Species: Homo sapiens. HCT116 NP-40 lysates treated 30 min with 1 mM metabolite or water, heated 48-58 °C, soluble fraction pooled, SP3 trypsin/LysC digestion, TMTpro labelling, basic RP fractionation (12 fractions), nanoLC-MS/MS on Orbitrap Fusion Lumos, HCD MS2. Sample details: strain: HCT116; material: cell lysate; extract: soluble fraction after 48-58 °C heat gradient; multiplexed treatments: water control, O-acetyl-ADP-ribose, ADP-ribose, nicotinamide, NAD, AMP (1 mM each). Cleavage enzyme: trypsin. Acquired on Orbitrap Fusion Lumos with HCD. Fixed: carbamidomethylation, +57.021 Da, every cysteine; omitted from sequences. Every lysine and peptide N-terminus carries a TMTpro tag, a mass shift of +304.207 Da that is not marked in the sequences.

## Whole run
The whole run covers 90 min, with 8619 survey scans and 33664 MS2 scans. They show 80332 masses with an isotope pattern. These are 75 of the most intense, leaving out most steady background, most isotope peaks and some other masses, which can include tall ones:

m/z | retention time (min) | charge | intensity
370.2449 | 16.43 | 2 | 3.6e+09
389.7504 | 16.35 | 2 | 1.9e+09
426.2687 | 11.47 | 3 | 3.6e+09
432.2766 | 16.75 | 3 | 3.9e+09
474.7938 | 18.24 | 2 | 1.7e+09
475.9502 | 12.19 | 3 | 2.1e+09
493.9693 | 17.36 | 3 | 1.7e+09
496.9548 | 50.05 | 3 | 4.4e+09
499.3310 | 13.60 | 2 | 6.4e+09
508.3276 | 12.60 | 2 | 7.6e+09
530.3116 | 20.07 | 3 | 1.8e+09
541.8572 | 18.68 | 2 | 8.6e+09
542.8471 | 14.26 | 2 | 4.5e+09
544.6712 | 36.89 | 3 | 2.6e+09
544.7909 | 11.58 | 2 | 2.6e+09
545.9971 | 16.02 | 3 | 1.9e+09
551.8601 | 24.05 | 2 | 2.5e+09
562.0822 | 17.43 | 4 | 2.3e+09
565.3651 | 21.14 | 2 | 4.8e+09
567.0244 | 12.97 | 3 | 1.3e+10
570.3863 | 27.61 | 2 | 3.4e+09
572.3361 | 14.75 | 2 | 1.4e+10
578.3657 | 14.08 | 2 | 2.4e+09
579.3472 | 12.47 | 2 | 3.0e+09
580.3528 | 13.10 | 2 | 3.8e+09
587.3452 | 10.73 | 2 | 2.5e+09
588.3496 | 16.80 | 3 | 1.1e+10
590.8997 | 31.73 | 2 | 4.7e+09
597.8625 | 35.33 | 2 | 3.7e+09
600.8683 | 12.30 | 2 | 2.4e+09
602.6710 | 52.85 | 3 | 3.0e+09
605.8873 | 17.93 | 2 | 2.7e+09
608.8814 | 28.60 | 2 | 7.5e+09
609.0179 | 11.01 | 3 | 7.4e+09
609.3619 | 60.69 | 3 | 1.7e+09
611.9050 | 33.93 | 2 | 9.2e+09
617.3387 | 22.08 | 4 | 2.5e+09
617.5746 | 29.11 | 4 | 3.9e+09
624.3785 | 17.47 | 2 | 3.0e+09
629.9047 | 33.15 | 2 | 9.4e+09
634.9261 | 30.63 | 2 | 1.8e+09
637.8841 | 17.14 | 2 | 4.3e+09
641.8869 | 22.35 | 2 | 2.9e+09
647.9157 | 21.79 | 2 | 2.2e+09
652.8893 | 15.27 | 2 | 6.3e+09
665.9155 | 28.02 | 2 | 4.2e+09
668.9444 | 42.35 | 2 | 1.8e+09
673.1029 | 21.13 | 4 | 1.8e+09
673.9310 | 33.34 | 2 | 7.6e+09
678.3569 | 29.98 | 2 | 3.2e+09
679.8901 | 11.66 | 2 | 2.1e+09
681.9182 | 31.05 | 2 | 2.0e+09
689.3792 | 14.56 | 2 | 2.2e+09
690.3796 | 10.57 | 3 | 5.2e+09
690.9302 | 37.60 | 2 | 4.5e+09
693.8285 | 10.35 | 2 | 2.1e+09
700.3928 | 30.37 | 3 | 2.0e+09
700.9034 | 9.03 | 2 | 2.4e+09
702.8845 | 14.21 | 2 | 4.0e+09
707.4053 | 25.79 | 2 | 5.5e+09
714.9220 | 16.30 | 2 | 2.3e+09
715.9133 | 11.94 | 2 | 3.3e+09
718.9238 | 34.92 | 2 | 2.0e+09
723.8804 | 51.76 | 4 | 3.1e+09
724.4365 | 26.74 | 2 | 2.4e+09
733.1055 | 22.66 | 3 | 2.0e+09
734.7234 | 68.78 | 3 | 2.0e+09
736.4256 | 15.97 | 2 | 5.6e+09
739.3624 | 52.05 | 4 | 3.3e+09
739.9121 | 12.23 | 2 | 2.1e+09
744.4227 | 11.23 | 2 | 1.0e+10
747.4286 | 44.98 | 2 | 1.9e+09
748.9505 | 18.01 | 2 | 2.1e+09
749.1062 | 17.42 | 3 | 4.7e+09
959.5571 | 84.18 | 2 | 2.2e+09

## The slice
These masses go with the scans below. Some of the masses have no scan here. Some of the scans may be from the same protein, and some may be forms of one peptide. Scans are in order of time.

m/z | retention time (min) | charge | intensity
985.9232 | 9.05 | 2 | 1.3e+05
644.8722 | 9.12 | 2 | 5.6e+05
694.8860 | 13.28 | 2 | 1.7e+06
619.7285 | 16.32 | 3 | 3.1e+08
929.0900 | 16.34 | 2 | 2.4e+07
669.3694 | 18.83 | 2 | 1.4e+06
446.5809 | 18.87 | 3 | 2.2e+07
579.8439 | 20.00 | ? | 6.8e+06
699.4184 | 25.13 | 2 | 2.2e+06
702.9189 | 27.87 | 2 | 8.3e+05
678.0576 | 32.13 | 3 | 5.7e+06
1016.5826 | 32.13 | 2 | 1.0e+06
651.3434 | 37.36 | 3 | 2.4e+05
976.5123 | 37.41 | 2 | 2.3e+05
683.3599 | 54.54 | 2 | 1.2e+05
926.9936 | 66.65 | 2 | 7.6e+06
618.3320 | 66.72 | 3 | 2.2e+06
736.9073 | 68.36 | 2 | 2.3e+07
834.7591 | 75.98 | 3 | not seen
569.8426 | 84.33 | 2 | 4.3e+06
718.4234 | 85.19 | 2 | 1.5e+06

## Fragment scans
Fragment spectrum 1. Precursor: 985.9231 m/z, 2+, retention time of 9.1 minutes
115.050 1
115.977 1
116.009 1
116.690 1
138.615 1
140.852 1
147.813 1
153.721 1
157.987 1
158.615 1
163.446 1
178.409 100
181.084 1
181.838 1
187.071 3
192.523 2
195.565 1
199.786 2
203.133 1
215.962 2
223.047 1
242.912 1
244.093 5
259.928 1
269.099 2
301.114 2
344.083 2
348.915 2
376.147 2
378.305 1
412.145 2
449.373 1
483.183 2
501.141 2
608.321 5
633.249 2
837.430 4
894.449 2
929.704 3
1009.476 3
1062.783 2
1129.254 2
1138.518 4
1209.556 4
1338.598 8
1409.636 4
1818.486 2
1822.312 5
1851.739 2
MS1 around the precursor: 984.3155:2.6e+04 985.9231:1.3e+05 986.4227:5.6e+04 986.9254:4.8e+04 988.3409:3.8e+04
Ion assignments:
- y4, 376.147
- y7, 633.249
- b3, 608.321
- b5, 837.430
- b6, 894.449
- b7, 1009.476
- b8, 1138.518
- b9, 1209.556
- b10, 1338.598
- b11, 1409.636
- y1-H2O, 115.050
- y2-H2O, 244.093
- y3-H2O, 301.114
Putative IDs:
* TSDTQGDEAEAGEGGEN [confident]
From: 14-3-3 protein zeta/delta (YWHAZ, P63104)

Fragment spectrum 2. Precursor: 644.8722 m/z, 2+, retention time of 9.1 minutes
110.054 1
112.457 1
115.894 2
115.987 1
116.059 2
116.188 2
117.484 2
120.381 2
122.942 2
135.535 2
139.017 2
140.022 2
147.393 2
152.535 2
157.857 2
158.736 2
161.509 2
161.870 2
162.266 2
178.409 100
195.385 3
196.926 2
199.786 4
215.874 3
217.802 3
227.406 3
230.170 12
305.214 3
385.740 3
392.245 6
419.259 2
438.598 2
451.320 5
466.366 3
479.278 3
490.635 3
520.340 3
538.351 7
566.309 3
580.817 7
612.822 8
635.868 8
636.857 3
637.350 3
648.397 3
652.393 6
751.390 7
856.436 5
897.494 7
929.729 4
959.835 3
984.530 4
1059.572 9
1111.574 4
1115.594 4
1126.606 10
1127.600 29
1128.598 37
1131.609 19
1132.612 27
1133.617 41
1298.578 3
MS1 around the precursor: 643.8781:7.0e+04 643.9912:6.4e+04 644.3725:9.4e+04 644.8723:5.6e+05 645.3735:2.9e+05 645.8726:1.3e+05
Ion assignments:
- y1, 451.320
- y2, 538.351
- y3, 652.393
- y6, 897.494
- b1, 392.245
- b2, 479.278
- b3, 566.309
- b4, 637.350
- b5, 751.390
- y2-H2O, 520.340
- precursor-H2O²⁺, 635.868
- tag ion, 305.214
Putative IDs:
* SSSANSK [fairly confident]
From: Ankyrin repeat domain-containing protein 17 (ANKRD17, O75179)

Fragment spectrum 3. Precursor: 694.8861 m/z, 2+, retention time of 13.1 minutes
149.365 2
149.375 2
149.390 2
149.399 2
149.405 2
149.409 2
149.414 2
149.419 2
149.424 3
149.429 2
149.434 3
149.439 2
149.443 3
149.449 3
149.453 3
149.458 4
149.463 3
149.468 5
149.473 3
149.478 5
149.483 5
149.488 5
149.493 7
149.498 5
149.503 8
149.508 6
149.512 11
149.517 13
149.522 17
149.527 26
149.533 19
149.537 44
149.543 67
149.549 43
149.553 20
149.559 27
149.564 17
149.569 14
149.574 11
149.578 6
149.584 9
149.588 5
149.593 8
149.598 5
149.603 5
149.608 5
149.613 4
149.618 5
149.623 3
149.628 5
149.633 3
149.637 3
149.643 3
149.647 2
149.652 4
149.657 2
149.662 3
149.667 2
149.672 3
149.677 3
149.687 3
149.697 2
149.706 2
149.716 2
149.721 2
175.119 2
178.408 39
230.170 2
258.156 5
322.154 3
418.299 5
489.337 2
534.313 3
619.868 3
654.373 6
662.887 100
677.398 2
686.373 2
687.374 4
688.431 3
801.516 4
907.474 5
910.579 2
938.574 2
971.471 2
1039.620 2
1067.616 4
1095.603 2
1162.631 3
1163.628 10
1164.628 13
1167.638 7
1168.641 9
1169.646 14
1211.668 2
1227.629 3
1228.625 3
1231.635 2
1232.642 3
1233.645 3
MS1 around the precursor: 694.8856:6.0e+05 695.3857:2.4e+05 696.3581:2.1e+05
Ion assignments:
- y1, 175.119
- y2, 322.154
- y8, 971.471
- b1, 418.299
- b2, 489.337
- b4, 688.431
- b5, 801.516
- b6, 938.574
- b7, 1067.616
- b7²⁺, 534.313
- y2-CH4SO, 258.156
- y8-CH4SO, 907.474
- a6, 910.579
- a7, 1039.620
- precursor-CH4SO²⁺, 662.887
- precursor-NH3²⁺, 686.373
Putative IDs:
* LAQALHEM[Oxidation]R [fairly confident]
From: Lamin-B1 (LMNB1, P20700)

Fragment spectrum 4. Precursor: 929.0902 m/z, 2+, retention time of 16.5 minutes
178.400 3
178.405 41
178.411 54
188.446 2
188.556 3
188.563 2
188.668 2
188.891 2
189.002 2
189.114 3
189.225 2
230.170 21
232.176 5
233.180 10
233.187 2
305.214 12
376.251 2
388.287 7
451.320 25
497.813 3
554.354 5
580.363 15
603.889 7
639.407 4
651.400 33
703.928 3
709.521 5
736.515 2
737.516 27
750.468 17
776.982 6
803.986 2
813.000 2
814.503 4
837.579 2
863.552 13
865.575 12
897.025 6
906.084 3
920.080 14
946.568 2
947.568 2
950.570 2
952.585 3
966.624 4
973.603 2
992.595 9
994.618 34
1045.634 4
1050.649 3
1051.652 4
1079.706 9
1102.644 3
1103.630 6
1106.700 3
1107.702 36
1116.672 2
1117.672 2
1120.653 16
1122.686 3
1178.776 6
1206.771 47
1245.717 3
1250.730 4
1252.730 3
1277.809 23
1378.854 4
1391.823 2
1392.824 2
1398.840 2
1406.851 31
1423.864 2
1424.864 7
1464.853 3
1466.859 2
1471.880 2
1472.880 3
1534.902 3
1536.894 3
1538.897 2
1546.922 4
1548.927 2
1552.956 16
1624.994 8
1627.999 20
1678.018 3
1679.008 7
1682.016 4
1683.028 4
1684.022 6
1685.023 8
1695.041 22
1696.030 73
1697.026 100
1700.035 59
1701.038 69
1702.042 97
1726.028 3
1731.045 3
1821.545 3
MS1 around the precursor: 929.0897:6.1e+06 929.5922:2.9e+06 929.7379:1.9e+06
Ion assignments:
- y1, 451.320
- y2, 580.363
- y3, 651.400
- y4, 750.468
- y5, 863.552
- y6, 992.595
- y7, 1120.653
- b1, 737.516
- b2, 865.575
- b3, 994.618
- b4, 1107.702
- b4²⁺, 554.354
- b5, 1206.771
- b5²⁺, 603.889
- b6, 1277.809
- b6²⁺, 639.407
- b7, 1406.851
- b7²⁺, 703.928
- y7-H2O, 1102.644
- y7-NH3, 1103.630
- a1, 709.521
- a2, 837.579
- a3, 966.624
- a4, 1079.706
- a5, 1178.776
- a7, 1378.854
- precursor-H2O²⁺, 920.080
- tag ion, 305.214
Putative IDs:
* KQEIVAEK [fairly confident]
From: Coronin-1C (CORO1C, Q9ULV4)

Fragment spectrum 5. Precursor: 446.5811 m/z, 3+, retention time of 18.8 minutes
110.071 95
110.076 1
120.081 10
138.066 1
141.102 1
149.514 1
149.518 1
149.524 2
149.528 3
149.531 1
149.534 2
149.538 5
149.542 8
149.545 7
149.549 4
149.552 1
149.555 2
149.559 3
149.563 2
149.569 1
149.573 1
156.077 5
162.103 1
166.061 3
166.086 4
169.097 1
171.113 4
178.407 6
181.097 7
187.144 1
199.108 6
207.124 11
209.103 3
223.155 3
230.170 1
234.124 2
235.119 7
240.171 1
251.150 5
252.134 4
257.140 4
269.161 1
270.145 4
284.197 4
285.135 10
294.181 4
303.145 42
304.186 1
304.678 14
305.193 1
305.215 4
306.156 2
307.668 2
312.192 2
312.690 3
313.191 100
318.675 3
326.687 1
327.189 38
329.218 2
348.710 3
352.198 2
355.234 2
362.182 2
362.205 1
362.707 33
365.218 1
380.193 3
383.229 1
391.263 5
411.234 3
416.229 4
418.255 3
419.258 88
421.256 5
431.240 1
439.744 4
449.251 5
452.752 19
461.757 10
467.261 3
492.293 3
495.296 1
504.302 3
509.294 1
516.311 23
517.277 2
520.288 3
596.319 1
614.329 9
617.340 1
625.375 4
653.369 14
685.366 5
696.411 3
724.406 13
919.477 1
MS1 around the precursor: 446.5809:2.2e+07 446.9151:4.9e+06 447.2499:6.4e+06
Ion assignments:
- y1, 166.086
- y2, 303.145
- y3, 416.229
- y4, 517.277
- y5, 614.329
- y5²⁺, 307.668
- y6, 685.366
- y8, 919.477
- b1, 419.258
- b2, 516.311
- b3, 653.369
- b3²⁺, 327.189
- b4, 724.406
- b4²⁺, 362.707
- b5²⁺, 411.234
- b6²⁺, 461.757
- y2-H2O, 285.135
- y5-H2O, 596.319
- b3-NH3²⁺, 318.675
- b6-H2O²⁺, 452.752
- b7-H2O²⁺, 509.294
- a1, 391.263
- a3, 625.375
- a4, 696.411
- AP-CO internal, 141.102
- AP internal, 169.097
- PT-CO internal, 171.113
- PT-H2O internal, 181.097
- PT internal, 199.108
- PH-CO internal, 207.124
- HA internal, 209.103
- IH-CO internal, 223.155
- PH internal, 235.119
- IH internal, 251.150
- APT-H2O internal, 252.134
- APT internal, 270.145
- PTI-H2O internal, 294.181
- PHA internal, 306.156
- PTI internal, 312.192
- TIH internal, 352.198
- APTI internal, 383.229
- PTIH internal, 449.251
- PHAPTI internal, 617.340
- imm. H, 110.071
- imm. F, 120.081
- tag ion, 305.215
Putative IDs:
* NPHAPTIHF [confident]
From: Oxygen-dependent coproporphyrinogen-III oxidase, mitochondrial (CPOX, P36551)

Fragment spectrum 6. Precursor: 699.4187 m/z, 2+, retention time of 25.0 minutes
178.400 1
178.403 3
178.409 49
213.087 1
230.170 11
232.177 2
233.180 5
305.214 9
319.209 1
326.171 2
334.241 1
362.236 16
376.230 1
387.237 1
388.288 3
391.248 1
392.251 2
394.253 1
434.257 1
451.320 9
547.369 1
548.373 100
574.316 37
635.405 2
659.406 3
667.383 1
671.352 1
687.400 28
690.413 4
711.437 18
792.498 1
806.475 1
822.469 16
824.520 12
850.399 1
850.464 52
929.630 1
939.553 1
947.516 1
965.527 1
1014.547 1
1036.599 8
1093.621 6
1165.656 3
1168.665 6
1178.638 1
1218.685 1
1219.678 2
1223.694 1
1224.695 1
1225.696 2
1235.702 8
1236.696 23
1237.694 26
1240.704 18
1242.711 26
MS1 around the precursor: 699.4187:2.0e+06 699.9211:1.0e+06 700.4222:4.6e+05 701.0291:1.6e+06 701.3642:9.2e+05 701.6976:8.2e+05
Ion assignments:
- y1, 451.320
- y2, 548.373
- y3, 711.437
- y4, 824.520
- y5, 939.553
- y6, 1036.599
- b1, 362.236
- b3, 574.316
- b4, 687.400
- b5, 850.464
- b6, 947.516
- a1, 334.241
- a4, 659.406
- a5, 822.469
- precursor-H2O²⁺, 690.413
- PD internal, 213.087
- PDL internal, 326.171
- tag ion, 305.214
Putative IDs:
* GPDLYPK [confident]
From: Oxygen-dependent coproporphyrinogen-III oxidase, mitochondrial (CPOX, P36551)

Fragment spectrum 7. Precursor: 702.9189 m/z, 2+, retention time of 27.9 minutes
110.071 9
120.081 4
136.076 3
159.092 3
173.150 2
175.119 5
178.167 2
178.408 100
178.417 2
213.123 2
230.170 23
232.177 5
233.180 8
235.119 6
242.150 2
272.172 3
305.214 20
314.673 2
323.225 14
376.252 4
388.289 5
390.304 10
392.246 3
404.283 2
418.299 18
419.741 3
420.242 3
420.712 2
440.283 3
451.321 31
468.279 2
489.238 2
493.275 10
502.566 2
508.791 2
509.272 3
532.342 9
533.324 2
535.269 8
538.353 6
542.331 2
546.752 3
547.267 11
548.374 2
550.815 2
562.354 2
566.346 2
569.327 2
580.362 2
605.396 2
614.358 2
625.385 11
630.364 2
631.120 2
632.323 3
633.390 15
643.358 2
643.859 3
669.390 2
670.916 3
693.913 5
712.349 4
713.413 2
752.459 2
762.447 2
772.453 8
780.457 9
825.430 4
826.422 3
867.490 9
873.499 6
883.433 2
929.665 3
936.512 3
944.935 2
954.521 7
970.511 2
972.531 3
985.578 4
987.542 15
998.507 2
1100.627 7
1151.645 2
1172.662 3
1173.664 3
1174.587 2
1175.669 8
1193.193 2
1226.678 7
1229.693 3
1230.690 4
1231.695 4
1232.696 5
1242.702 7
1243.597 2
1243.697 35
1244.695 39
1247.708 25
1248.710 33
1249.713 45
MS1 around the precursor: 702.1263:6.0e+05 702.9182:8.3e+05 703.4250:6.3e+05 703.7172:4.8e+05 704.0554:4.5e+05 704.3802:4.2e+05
Ion assignments:
- y1, 451.321
- y2, 538.353
- y3, 625.385
- y4, 772.453
- y5, 873.499
- y6, 987.542
- b1, 418.299
- b2, 532.342
- b3, 633.390
- b4, 780.457
- b5, 867.490
- b6, 954.521
- y6-NH3, 970.511
- b4-H2O, 762.447
- b6-H2O, 936.512
- a1, 390.304
- a3, 605.396
- a4, 752.459
- precursor-H2O²⁺, 693.913
- imm. F, 120.081
- tag ion, 305.214
Putative IDs:
* LNTFSSK [confident]
From: Coronin-1C (CORO1C, Q9ULV4) (or a close relative)

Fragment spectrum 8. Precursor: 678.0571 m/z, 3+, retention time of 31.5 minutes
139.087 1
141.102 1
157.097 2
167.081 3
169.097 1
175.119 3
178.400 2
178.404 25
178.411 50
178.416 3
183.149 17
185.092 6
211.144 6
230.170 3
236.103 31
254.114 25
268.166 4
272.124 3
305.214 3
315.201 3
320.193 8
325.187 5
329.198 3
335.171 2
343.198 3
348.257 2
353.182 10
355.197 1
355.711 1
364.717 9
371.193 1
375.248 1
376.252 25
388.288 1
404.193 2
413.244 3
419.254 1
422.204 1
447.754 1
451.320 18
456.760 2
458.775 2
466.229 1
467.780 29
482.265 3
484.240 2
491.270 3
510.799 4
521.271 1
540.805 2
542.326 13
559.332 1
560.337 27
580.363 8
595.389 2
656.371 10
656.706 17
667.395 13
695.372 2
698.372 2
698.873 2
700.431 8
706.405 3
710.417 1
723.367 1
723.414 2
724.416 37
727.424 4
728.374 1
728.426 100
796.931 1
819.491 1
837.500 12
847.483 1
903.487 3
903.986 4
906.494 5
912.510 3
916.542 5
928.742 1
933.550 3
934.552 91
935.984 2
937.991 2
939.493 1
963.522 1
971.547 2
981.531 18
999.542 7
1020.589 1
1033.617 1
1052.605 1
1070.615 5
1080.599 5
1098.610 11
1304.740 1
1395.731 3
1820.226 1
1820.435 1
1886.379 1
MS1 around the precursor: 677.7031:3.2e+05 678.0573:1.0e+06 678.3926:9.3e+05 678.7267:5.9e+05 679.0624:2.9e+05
Ion assignments:
- y1, 451.320
- y2, 580.363
- y3, 667.395
- y4, 724.416
- y5, 837.500
- y5²⁺, 419.254
- y6, 934.552
- y6²⁺, 467.780
- y7, 1033.617
- y10, 1304.740
- b1, 376.252
- b3, 560.337
- b5, 728.426
- b7, 912.510
- b8, 999.542
- b9, 1098.610
- y4-H2O, 706.405
- y5-H2O, 819.491
- y6-H2O, 916.542
- y6-H2O²⁺, 458.775
- b3-H2O, 542.326
- b5-H2O, 710.417
- b8-H2O, 981.531
- b9-H2O, 1080.599
- a1, 348.257
- a5, 700.431
- a8, 971.547
- a9, 1070.615
- PA-CO internal, 141.102
- PS-CO internal, 157.097
- PS-H2O internal, 167.081
- PA internal, 169.097
- PL-CO internal, 183.149
- PS internal, 185.092
- PL internal, 211.144
- PSS-H2O internal, 254.114
- PLG internal, 268.166
- PSS internal, 272.124
- PSPA internal, 353.182
- PLGS internal, 355.197
- PSSV internal, 371.193
- PLGSE internal, 484.240
- tag ion, 305.214
Putative IDs:
* APSPAPSSVPLGSEK [confident]
From: Ankyrin repeat domain-containing protein 17 (ANKRD17, O75179)

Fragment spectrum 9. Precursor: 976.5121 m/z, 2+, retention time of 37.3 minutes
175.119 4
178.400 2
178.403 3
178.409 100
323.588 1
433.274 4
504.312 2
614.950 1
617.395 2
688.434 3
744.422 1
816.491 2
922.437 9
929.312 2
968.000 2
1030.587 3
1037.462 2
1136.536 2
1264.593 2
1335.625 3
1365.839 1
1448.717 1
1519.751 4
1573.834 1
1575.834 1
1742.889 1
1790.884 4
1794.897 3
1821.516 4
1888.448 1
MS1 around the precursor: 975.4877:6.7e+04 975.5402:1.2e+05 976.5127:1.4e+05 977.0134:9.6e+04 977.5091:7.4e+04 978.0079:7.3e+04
Ion assignments:
- y1, 175.119
- y9, 922.437
- y10, 1037.462
- y11, 1136.536
- y12, 1264.593
- y13, 1335.625
- y14, 1448.717
- y15, 1519.751
- b1, 433.274
- b2, 504.312
- b3, 617.395
- b4, 688.434
- b5, 816.491
- b7, 1030.587
- precursor-NH3²⁺, 968.000
Putative IDs:
* QALAQVDGGANFSVDR [confident]
From: Oxygen-dependent coproporphyrinogen-III oxidase, mitochondrial (CPOX, P36551)

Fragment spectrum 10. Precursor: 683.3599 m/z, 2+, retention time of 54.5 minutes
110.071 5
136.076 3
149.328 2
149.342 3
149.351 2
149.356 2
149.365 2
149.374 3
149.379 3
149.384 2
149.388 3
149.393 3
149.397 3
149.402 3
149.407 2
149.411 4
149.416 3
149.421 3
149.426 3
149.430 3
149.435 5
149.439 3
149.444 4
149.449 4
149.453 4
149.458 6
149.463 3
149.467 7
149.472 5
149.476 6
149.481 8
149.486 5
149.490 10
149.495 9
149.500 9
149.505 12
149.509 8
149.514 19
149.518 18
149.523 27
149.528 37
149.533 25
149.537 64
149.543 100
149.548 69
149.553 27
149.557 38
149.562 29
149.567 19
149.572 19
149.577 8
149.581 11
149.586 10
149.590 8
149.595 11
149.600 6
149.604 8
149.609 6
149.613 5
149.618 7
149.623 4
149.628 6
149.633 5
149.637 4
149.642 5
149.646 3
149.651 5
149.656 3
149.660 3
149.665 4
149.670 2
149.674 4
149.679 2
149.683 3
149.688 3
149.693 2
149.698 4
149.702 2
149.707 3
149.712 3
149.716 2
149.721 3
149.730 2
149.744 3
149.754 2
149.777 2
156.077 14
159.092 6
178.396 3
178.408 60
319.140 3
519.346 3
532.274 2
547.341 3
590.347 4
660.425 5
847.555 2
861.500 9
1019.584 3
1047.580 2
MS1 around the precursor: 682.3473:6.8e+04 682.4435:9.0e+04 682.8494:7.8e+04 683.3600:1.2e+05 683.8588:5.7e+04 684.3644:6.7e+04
Ion assignments:
- y1, 156.077
- y2, 319.140
- b2, 547.341
- b3, 660.425
- b5, 861.500
- b6, 1047.580
- a2, 519.346
- a6, 1019.584
- imm. H, 110.071
- imm. Y, 136.076
- imm. W, 159.092
Putative IDs:
* ELLSNWYH [doubtful]
From: Nuclear pore complex protein Nup85 (NUP85, Q9BW27), if the peptide is right

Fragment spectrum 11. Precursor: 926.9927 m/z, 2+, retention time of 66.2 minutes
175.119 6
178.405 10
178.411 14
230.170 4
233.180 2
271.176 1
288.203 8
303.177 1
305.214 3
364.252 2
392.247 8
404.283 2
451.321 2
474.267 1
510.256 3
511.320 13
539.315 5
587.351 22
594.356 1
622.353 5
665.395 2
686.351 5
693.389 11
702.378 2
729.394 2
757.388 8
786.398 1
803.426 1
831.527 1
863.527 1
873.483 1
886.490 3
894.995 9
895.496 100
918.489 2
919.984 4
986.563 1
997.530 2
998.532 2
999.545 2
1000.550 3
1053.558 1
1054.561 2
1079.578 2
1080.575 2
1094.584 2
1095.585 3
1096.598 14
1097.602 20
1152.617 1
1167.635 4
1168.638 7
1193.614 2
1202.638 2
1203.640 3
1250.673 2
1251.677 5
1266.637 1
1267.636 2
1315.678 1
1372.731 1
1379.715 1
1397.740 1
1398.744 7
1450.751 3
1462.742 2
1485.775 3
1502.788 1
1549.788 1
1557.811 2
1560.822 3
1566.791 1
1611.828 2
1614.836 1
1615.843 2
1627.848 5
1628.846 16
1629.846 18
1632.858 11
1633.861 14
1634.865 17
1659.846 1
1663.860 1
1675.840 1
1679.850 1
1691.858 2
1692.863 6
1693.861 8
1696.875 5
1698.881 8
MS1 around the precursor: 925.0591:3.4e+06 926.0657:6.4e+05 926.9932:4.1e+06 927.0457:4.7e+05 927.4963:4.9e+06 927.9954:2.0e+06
Ion assignments:
- y1, 175.119
- y2, 288.203
- y4, 474.267
- y5, 587.351
- y6, 702.378
- y7, 803.426
- y9, 999.545
- y10, 1096.598
- y11, 1167.635
- b1, 392.247
- b2, 539.315
- b3, 686.351
- b4, 757.388
- b9, 1266.637
- b10, 1379.715
- y2-NH3, 271.176
- y7-NH3, 786.398
- y10-NH3, 1079.578
- y12-CH4SO, 1250.673
- y13-CH4SO, 1397.740
- b3-CH4SO, 622.353
- b4-CH4SO, 693.389
- b7-CH4SO, 986.563
- b9-CH4SO, 1202.638
- a1, 364.252
- a2, 511.320
- a4, 729.394
- precursor-CH4SO²⁺, 894.995
- precursor-NH3²⁺, 918.489
- PPVTD internal, 510.256
- tag ion, 305.214
- y9 iso1, 1000.550
- y10-NH3 iso1, 1080.575
- b9-CH4SO iso1, 1203.640
- b9 iso1, 1267.636
Putative IDs:
* SFM[Oxidation]APPVTDLGELR [confident]
From: Oxygen-dependent coproporphyrinogen-III oxidase, mitochondrial (CPOX, P36551)

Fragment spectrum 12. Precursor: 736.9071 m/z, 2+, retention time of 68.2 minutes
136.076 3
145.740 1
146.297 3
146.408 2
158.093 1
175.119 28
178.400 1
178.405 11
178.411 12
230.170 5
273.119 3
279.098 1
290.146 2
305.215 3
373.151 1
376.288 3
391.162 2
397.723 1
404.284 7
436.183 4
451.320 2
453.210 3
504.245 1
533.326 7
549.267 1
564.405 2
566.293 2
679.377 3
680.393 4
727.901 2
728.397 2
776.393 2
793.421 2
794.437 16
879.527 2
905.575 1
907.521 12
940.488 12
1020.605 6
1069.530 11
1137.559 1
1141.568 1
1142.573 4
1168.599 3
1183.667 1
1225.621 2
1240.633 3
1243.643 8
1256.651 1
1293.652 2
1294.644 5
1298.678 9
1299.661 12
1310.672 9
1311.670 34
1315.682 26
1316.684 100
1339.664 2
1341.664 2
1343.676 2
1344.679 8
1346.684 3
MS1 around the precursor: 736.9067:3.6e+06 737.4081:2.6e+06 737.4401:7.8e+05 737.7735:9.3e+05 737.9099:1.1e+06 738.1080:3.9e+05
Ion assignments:
- y1, 175.119
- y2, 290.146
- y3, 453.210
- y4, 566.293
- y5, 679.377
- y6, 793.421
- y7, 940.488
- y8, 1069.530
- b1, 404.284
- b2, 533.326
- b3, 680.393
- b4, 794.437
- b5, 907.521
- b6, 1020.605
- b7, 1183.667
- y1-NH3, 158.093
- y2-NH3, 273.119
- y3-NH3, 436.183
- y4-NH3, 549.267
- y6-NH3, 776.393
- a1, 376.288
- a5, 879.527
- precursor-H2O²⁺, 727.901
- precursor-NH3²⁺, 728.397
- EFN-H2O internal, 373.151
- EFN internal, 391.162
- EFNL internal, 504.245
- imm. Y, 136.076
- tag ion, 305.215
Putative IDs:
* VEFNLLYDR [confident]
From: Oxygen-dependent coproporphyrinogen-III oxidase, mitochondrial (CPOX, P36551)

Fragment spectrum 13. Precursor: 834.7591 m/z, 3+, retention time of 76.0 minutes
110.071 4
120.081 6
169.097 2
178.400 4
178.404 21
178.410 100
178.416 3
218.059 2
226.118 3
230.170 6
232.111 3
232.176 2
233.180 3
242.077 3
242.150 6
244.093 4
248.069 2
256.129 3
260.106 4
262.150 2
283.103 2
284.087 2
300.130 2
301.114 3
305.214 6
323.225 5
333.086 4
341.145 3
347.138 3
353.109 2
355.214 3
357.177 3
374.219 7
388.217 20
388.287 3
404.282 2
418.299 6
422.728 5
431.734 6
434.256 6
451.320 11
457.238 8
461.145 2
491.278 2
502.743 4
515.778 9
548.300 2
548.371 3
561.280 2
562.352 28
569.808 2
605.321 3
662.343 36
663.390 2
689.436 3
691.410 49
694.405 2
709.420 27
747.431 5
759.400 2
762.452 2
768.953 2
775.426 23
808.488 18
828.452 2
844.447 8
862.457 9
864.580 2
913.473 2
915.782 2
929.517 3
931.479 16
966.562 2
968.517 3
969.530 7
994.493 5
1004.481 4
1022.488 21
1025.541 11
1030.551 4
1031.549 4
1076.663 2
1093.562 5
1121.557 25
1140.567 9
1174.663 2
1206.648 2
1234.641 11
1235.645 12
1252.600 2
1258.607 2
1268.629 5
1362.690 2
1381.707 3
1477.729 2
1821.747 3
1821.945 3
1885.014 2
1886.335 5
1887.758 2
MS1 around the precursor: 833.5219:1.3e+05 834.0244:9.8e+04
Ion assignments:
- y1, 451.320
- y2, 562.352
- y3, 709.420
- y3²⁺, 355.214
- y4, 808.488
- y5, 968.517
- y6, 1025.541
- y7, 1140.567
- y8, 1268.629
- y9, 1381.707
- b1, 434.256
- b2, 491.278
- b3, 548.300
- b4, 605.321
- b5, 662.343
- b6, 775.426
- b7, 862.457
- b8, 1022.488
- b9, 1121.557
- b10, 1234.641
- b11, 1362.690
- b12, 1477.729
- y3-H2O, 691.410
- b7-H2O, 844.447
- b8-H2O, 1004.481
- a6, 747.431
- a8, 994.493
- a9, 1093.562
- a10, 1206.648
- GC internal, 218.059
- CV-CO internal, 232.111
- LQ internal, 242.150
- QD internal, 244.093
- SC internal, 248.069
- CV internal, 260.106
- QDG internal, 301.114
- DGC internal, 333.086
- SCV internal, 347.138
- LQD internal, 357.177
- QDGC internal, 461.145
- imm. F, 120.081
- tag ion, 305.214
- b10 iso1, 1235.645
Putative IDs:
* EGGGGISCVLQDGCVFE[Dehydrated]K [fairly confident]
From: Oxygen-dependent coproporphyrinogen-III oxidase, mitochondrial (CPOX, P36551)

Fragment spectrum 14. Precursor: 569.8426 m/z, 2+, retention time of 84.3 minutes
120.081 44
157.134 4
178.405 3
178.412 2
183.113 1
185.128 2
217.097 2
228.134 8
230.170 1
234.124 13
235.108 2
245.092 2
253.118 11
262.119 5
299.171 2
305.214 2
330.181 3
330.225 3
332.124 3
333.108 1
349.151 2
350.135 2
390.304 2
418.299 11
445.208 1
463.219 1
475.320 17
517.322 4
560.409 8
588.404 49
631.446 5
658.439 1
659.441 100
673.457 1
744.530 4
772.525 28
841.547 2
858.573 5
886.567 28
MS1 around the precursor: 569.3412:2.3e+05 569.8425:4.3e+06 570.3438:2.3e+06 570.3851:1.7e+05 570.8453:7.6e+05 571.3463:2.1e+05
Ion assignments:
- y2, 253.118
- b1, 418.299
- b2, 475.320
- b3, 588.404
- b4, 659.441
- b5, 772.525
- b6, 886.567
- y2-H2O, 235.108
- y3-H2O, 349.151
- y3-NH3, 350.135
- y4-NH3, 463.219
- a1, 390.304
- a3, 560.409
- a4, 631.446
- a5, 744.530
- a6, 858.573
- LA-CO internal, 157.134
- LA internal, 185.128
- LN internal, 228.134
- NF-CO internal, 234.124
- NF internal, 262.119
- ALN internal, 299.171
- imm. F, 120.081
- tag ion, 305.214
Putative IDs:
* LGLALNFS [confident]
From: 14-3-3 protein zeta/delta (YWHAZ, P63104) (or a close relative)

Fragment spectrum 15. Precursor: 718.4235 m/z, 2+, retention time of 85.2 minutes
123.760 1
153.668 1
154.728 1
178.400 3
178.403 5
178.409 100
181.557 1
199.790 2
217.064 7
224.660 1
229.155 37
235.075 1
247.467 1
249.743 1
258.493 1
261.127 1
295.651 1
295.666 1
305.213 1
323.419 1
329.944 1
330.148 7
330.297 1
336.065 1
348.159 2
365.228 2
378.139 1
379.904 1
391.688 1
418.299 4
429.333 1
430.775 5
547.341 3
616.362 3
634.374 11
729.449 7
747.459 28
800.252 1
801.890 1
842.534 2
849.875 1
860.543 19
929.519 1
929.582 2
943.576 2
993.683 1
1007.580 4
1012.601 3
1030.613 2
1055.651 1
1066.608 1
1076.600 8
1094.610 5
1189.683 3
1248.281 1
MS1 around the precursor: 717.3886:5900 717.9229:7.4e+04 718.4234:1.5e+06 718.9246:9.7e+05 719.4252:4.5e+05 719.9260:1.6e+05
Ion assignments:
- y2, 229.155
- b1, 418.299
- b2, 547.341
- b3, 634.374
- b4, 747.459
- b5, 860.543
- b6, 1007.580
- b7, 1094.610
- b3-H2O, 616.362
- b4-H2O, 729.449
- b5-H2O, 842.534
- b6-CH4SO, 943.576
- b7-CH4SO, 1030.613
- b7-H2O, 1076.600
- b8-H2O, 1189.683
- a7, 1066.608
- M[Oxidation]S-H2O internal, 217.064
- M[Oxidation]S internal, 235.075
- LM[Oxidation] internal, 261.127
- LM[Oxidation]S-H2O internal, 330.148
- LM[Oxidation]S internal, 348.159
- tag ion, 305.213
Putative IDs:
* IESILM[Oxidation]SLPL [confident]
From: Oxygen-dependent coproporphyrinogen-III oxidase, mitochondrial (CPOX, P36551)

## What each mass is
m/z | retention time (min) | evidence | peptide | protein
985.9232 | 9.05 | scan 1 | TSDTQGDEAEAGEGGEN | YWHAZ
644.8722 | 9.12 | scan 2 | SSSANSK | ANKRD17
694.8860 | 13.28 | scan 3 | LAQALHEM[Oxidation]R | LMNB1
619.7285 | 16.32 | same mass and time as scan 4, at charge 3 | KQEIVAEK | CORO1C
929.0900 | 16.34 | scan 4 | KQEIVAEK | CORO1C
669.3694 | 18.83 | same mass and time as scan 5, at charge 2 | NPHAPTIHF | CPOX
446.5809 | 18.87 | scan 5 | NPHAPTIHF | CPOX
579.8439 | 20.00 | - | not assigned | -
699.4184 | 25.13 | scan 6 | GPDLYPK | CPOX
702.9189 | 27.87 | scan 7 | LNTFSSK | CORO1C (or a close relative)
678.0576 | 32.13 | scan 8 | APSPAPSSVPLGSEK | ANKRD17
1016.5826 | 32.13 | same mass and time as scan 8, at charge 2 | APSPAPSSVPLGSEK | ANKRD17
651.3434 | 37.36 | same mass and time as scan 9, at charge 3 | QALAQVDGGANFSVDR | CPOX
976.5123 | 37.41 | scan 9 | QALAQVDGGANFSVDR | CPOX
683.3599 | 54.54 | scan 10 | ELLSNWYH (only a guess) | NUP85, if the peptide is right
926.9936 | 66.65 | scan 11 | SFM[Oxidation]APPVTDLGELR | CPOX
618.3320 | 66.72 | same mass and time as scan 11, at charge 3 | SFM[Oxidation]APPVTDLGELR | CPOX
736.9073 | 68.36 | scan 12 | VEFNLLYDR | CPOX
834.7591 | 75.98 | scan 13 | EGGGGISCVLQDGCVFE[Dehydrated]K | CPOX
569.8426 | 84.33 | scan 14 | LGLALNFS | YWHAZ (or a close relative)
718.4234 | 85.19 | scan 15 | IESILM[Oxidation]SLPL | CPOX

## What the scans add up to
- Scans 1 and 14: 2 peptides of 14-3-3 protein zeta/delta (YWHAZ, P63104). These scans cover residues 168-175 and 229-245 of its 245 residues. 1 of the peptides could also come from a close relative.
- Scans 2 and 8: 2 peptides of Ankyrin repeat domain-containing protein 17 (ANKRD17, O75179). These scans cover residues 1811-1817 and 2399-2413 of its 2603 residues.
- Scans 4 and 7: 2 peptides of Coronin-1C (CORO1C, Q9ULV4). These scans cover residues 205-212 and 305-311 of its 474 residues. 1 of the peptides could also come from a close relative.
- Scans 5, 6, 9, 11, 12, 13 and 15: 7 peptides of Oxygen-dependent coproporphyrinogen-III oxidase, mitochondrial (CPOX, P36551). These scans cover residues 129-142, 165-180, 185-202, 251-259, 308-314, 393-401 and 414-423 of its 454 residues.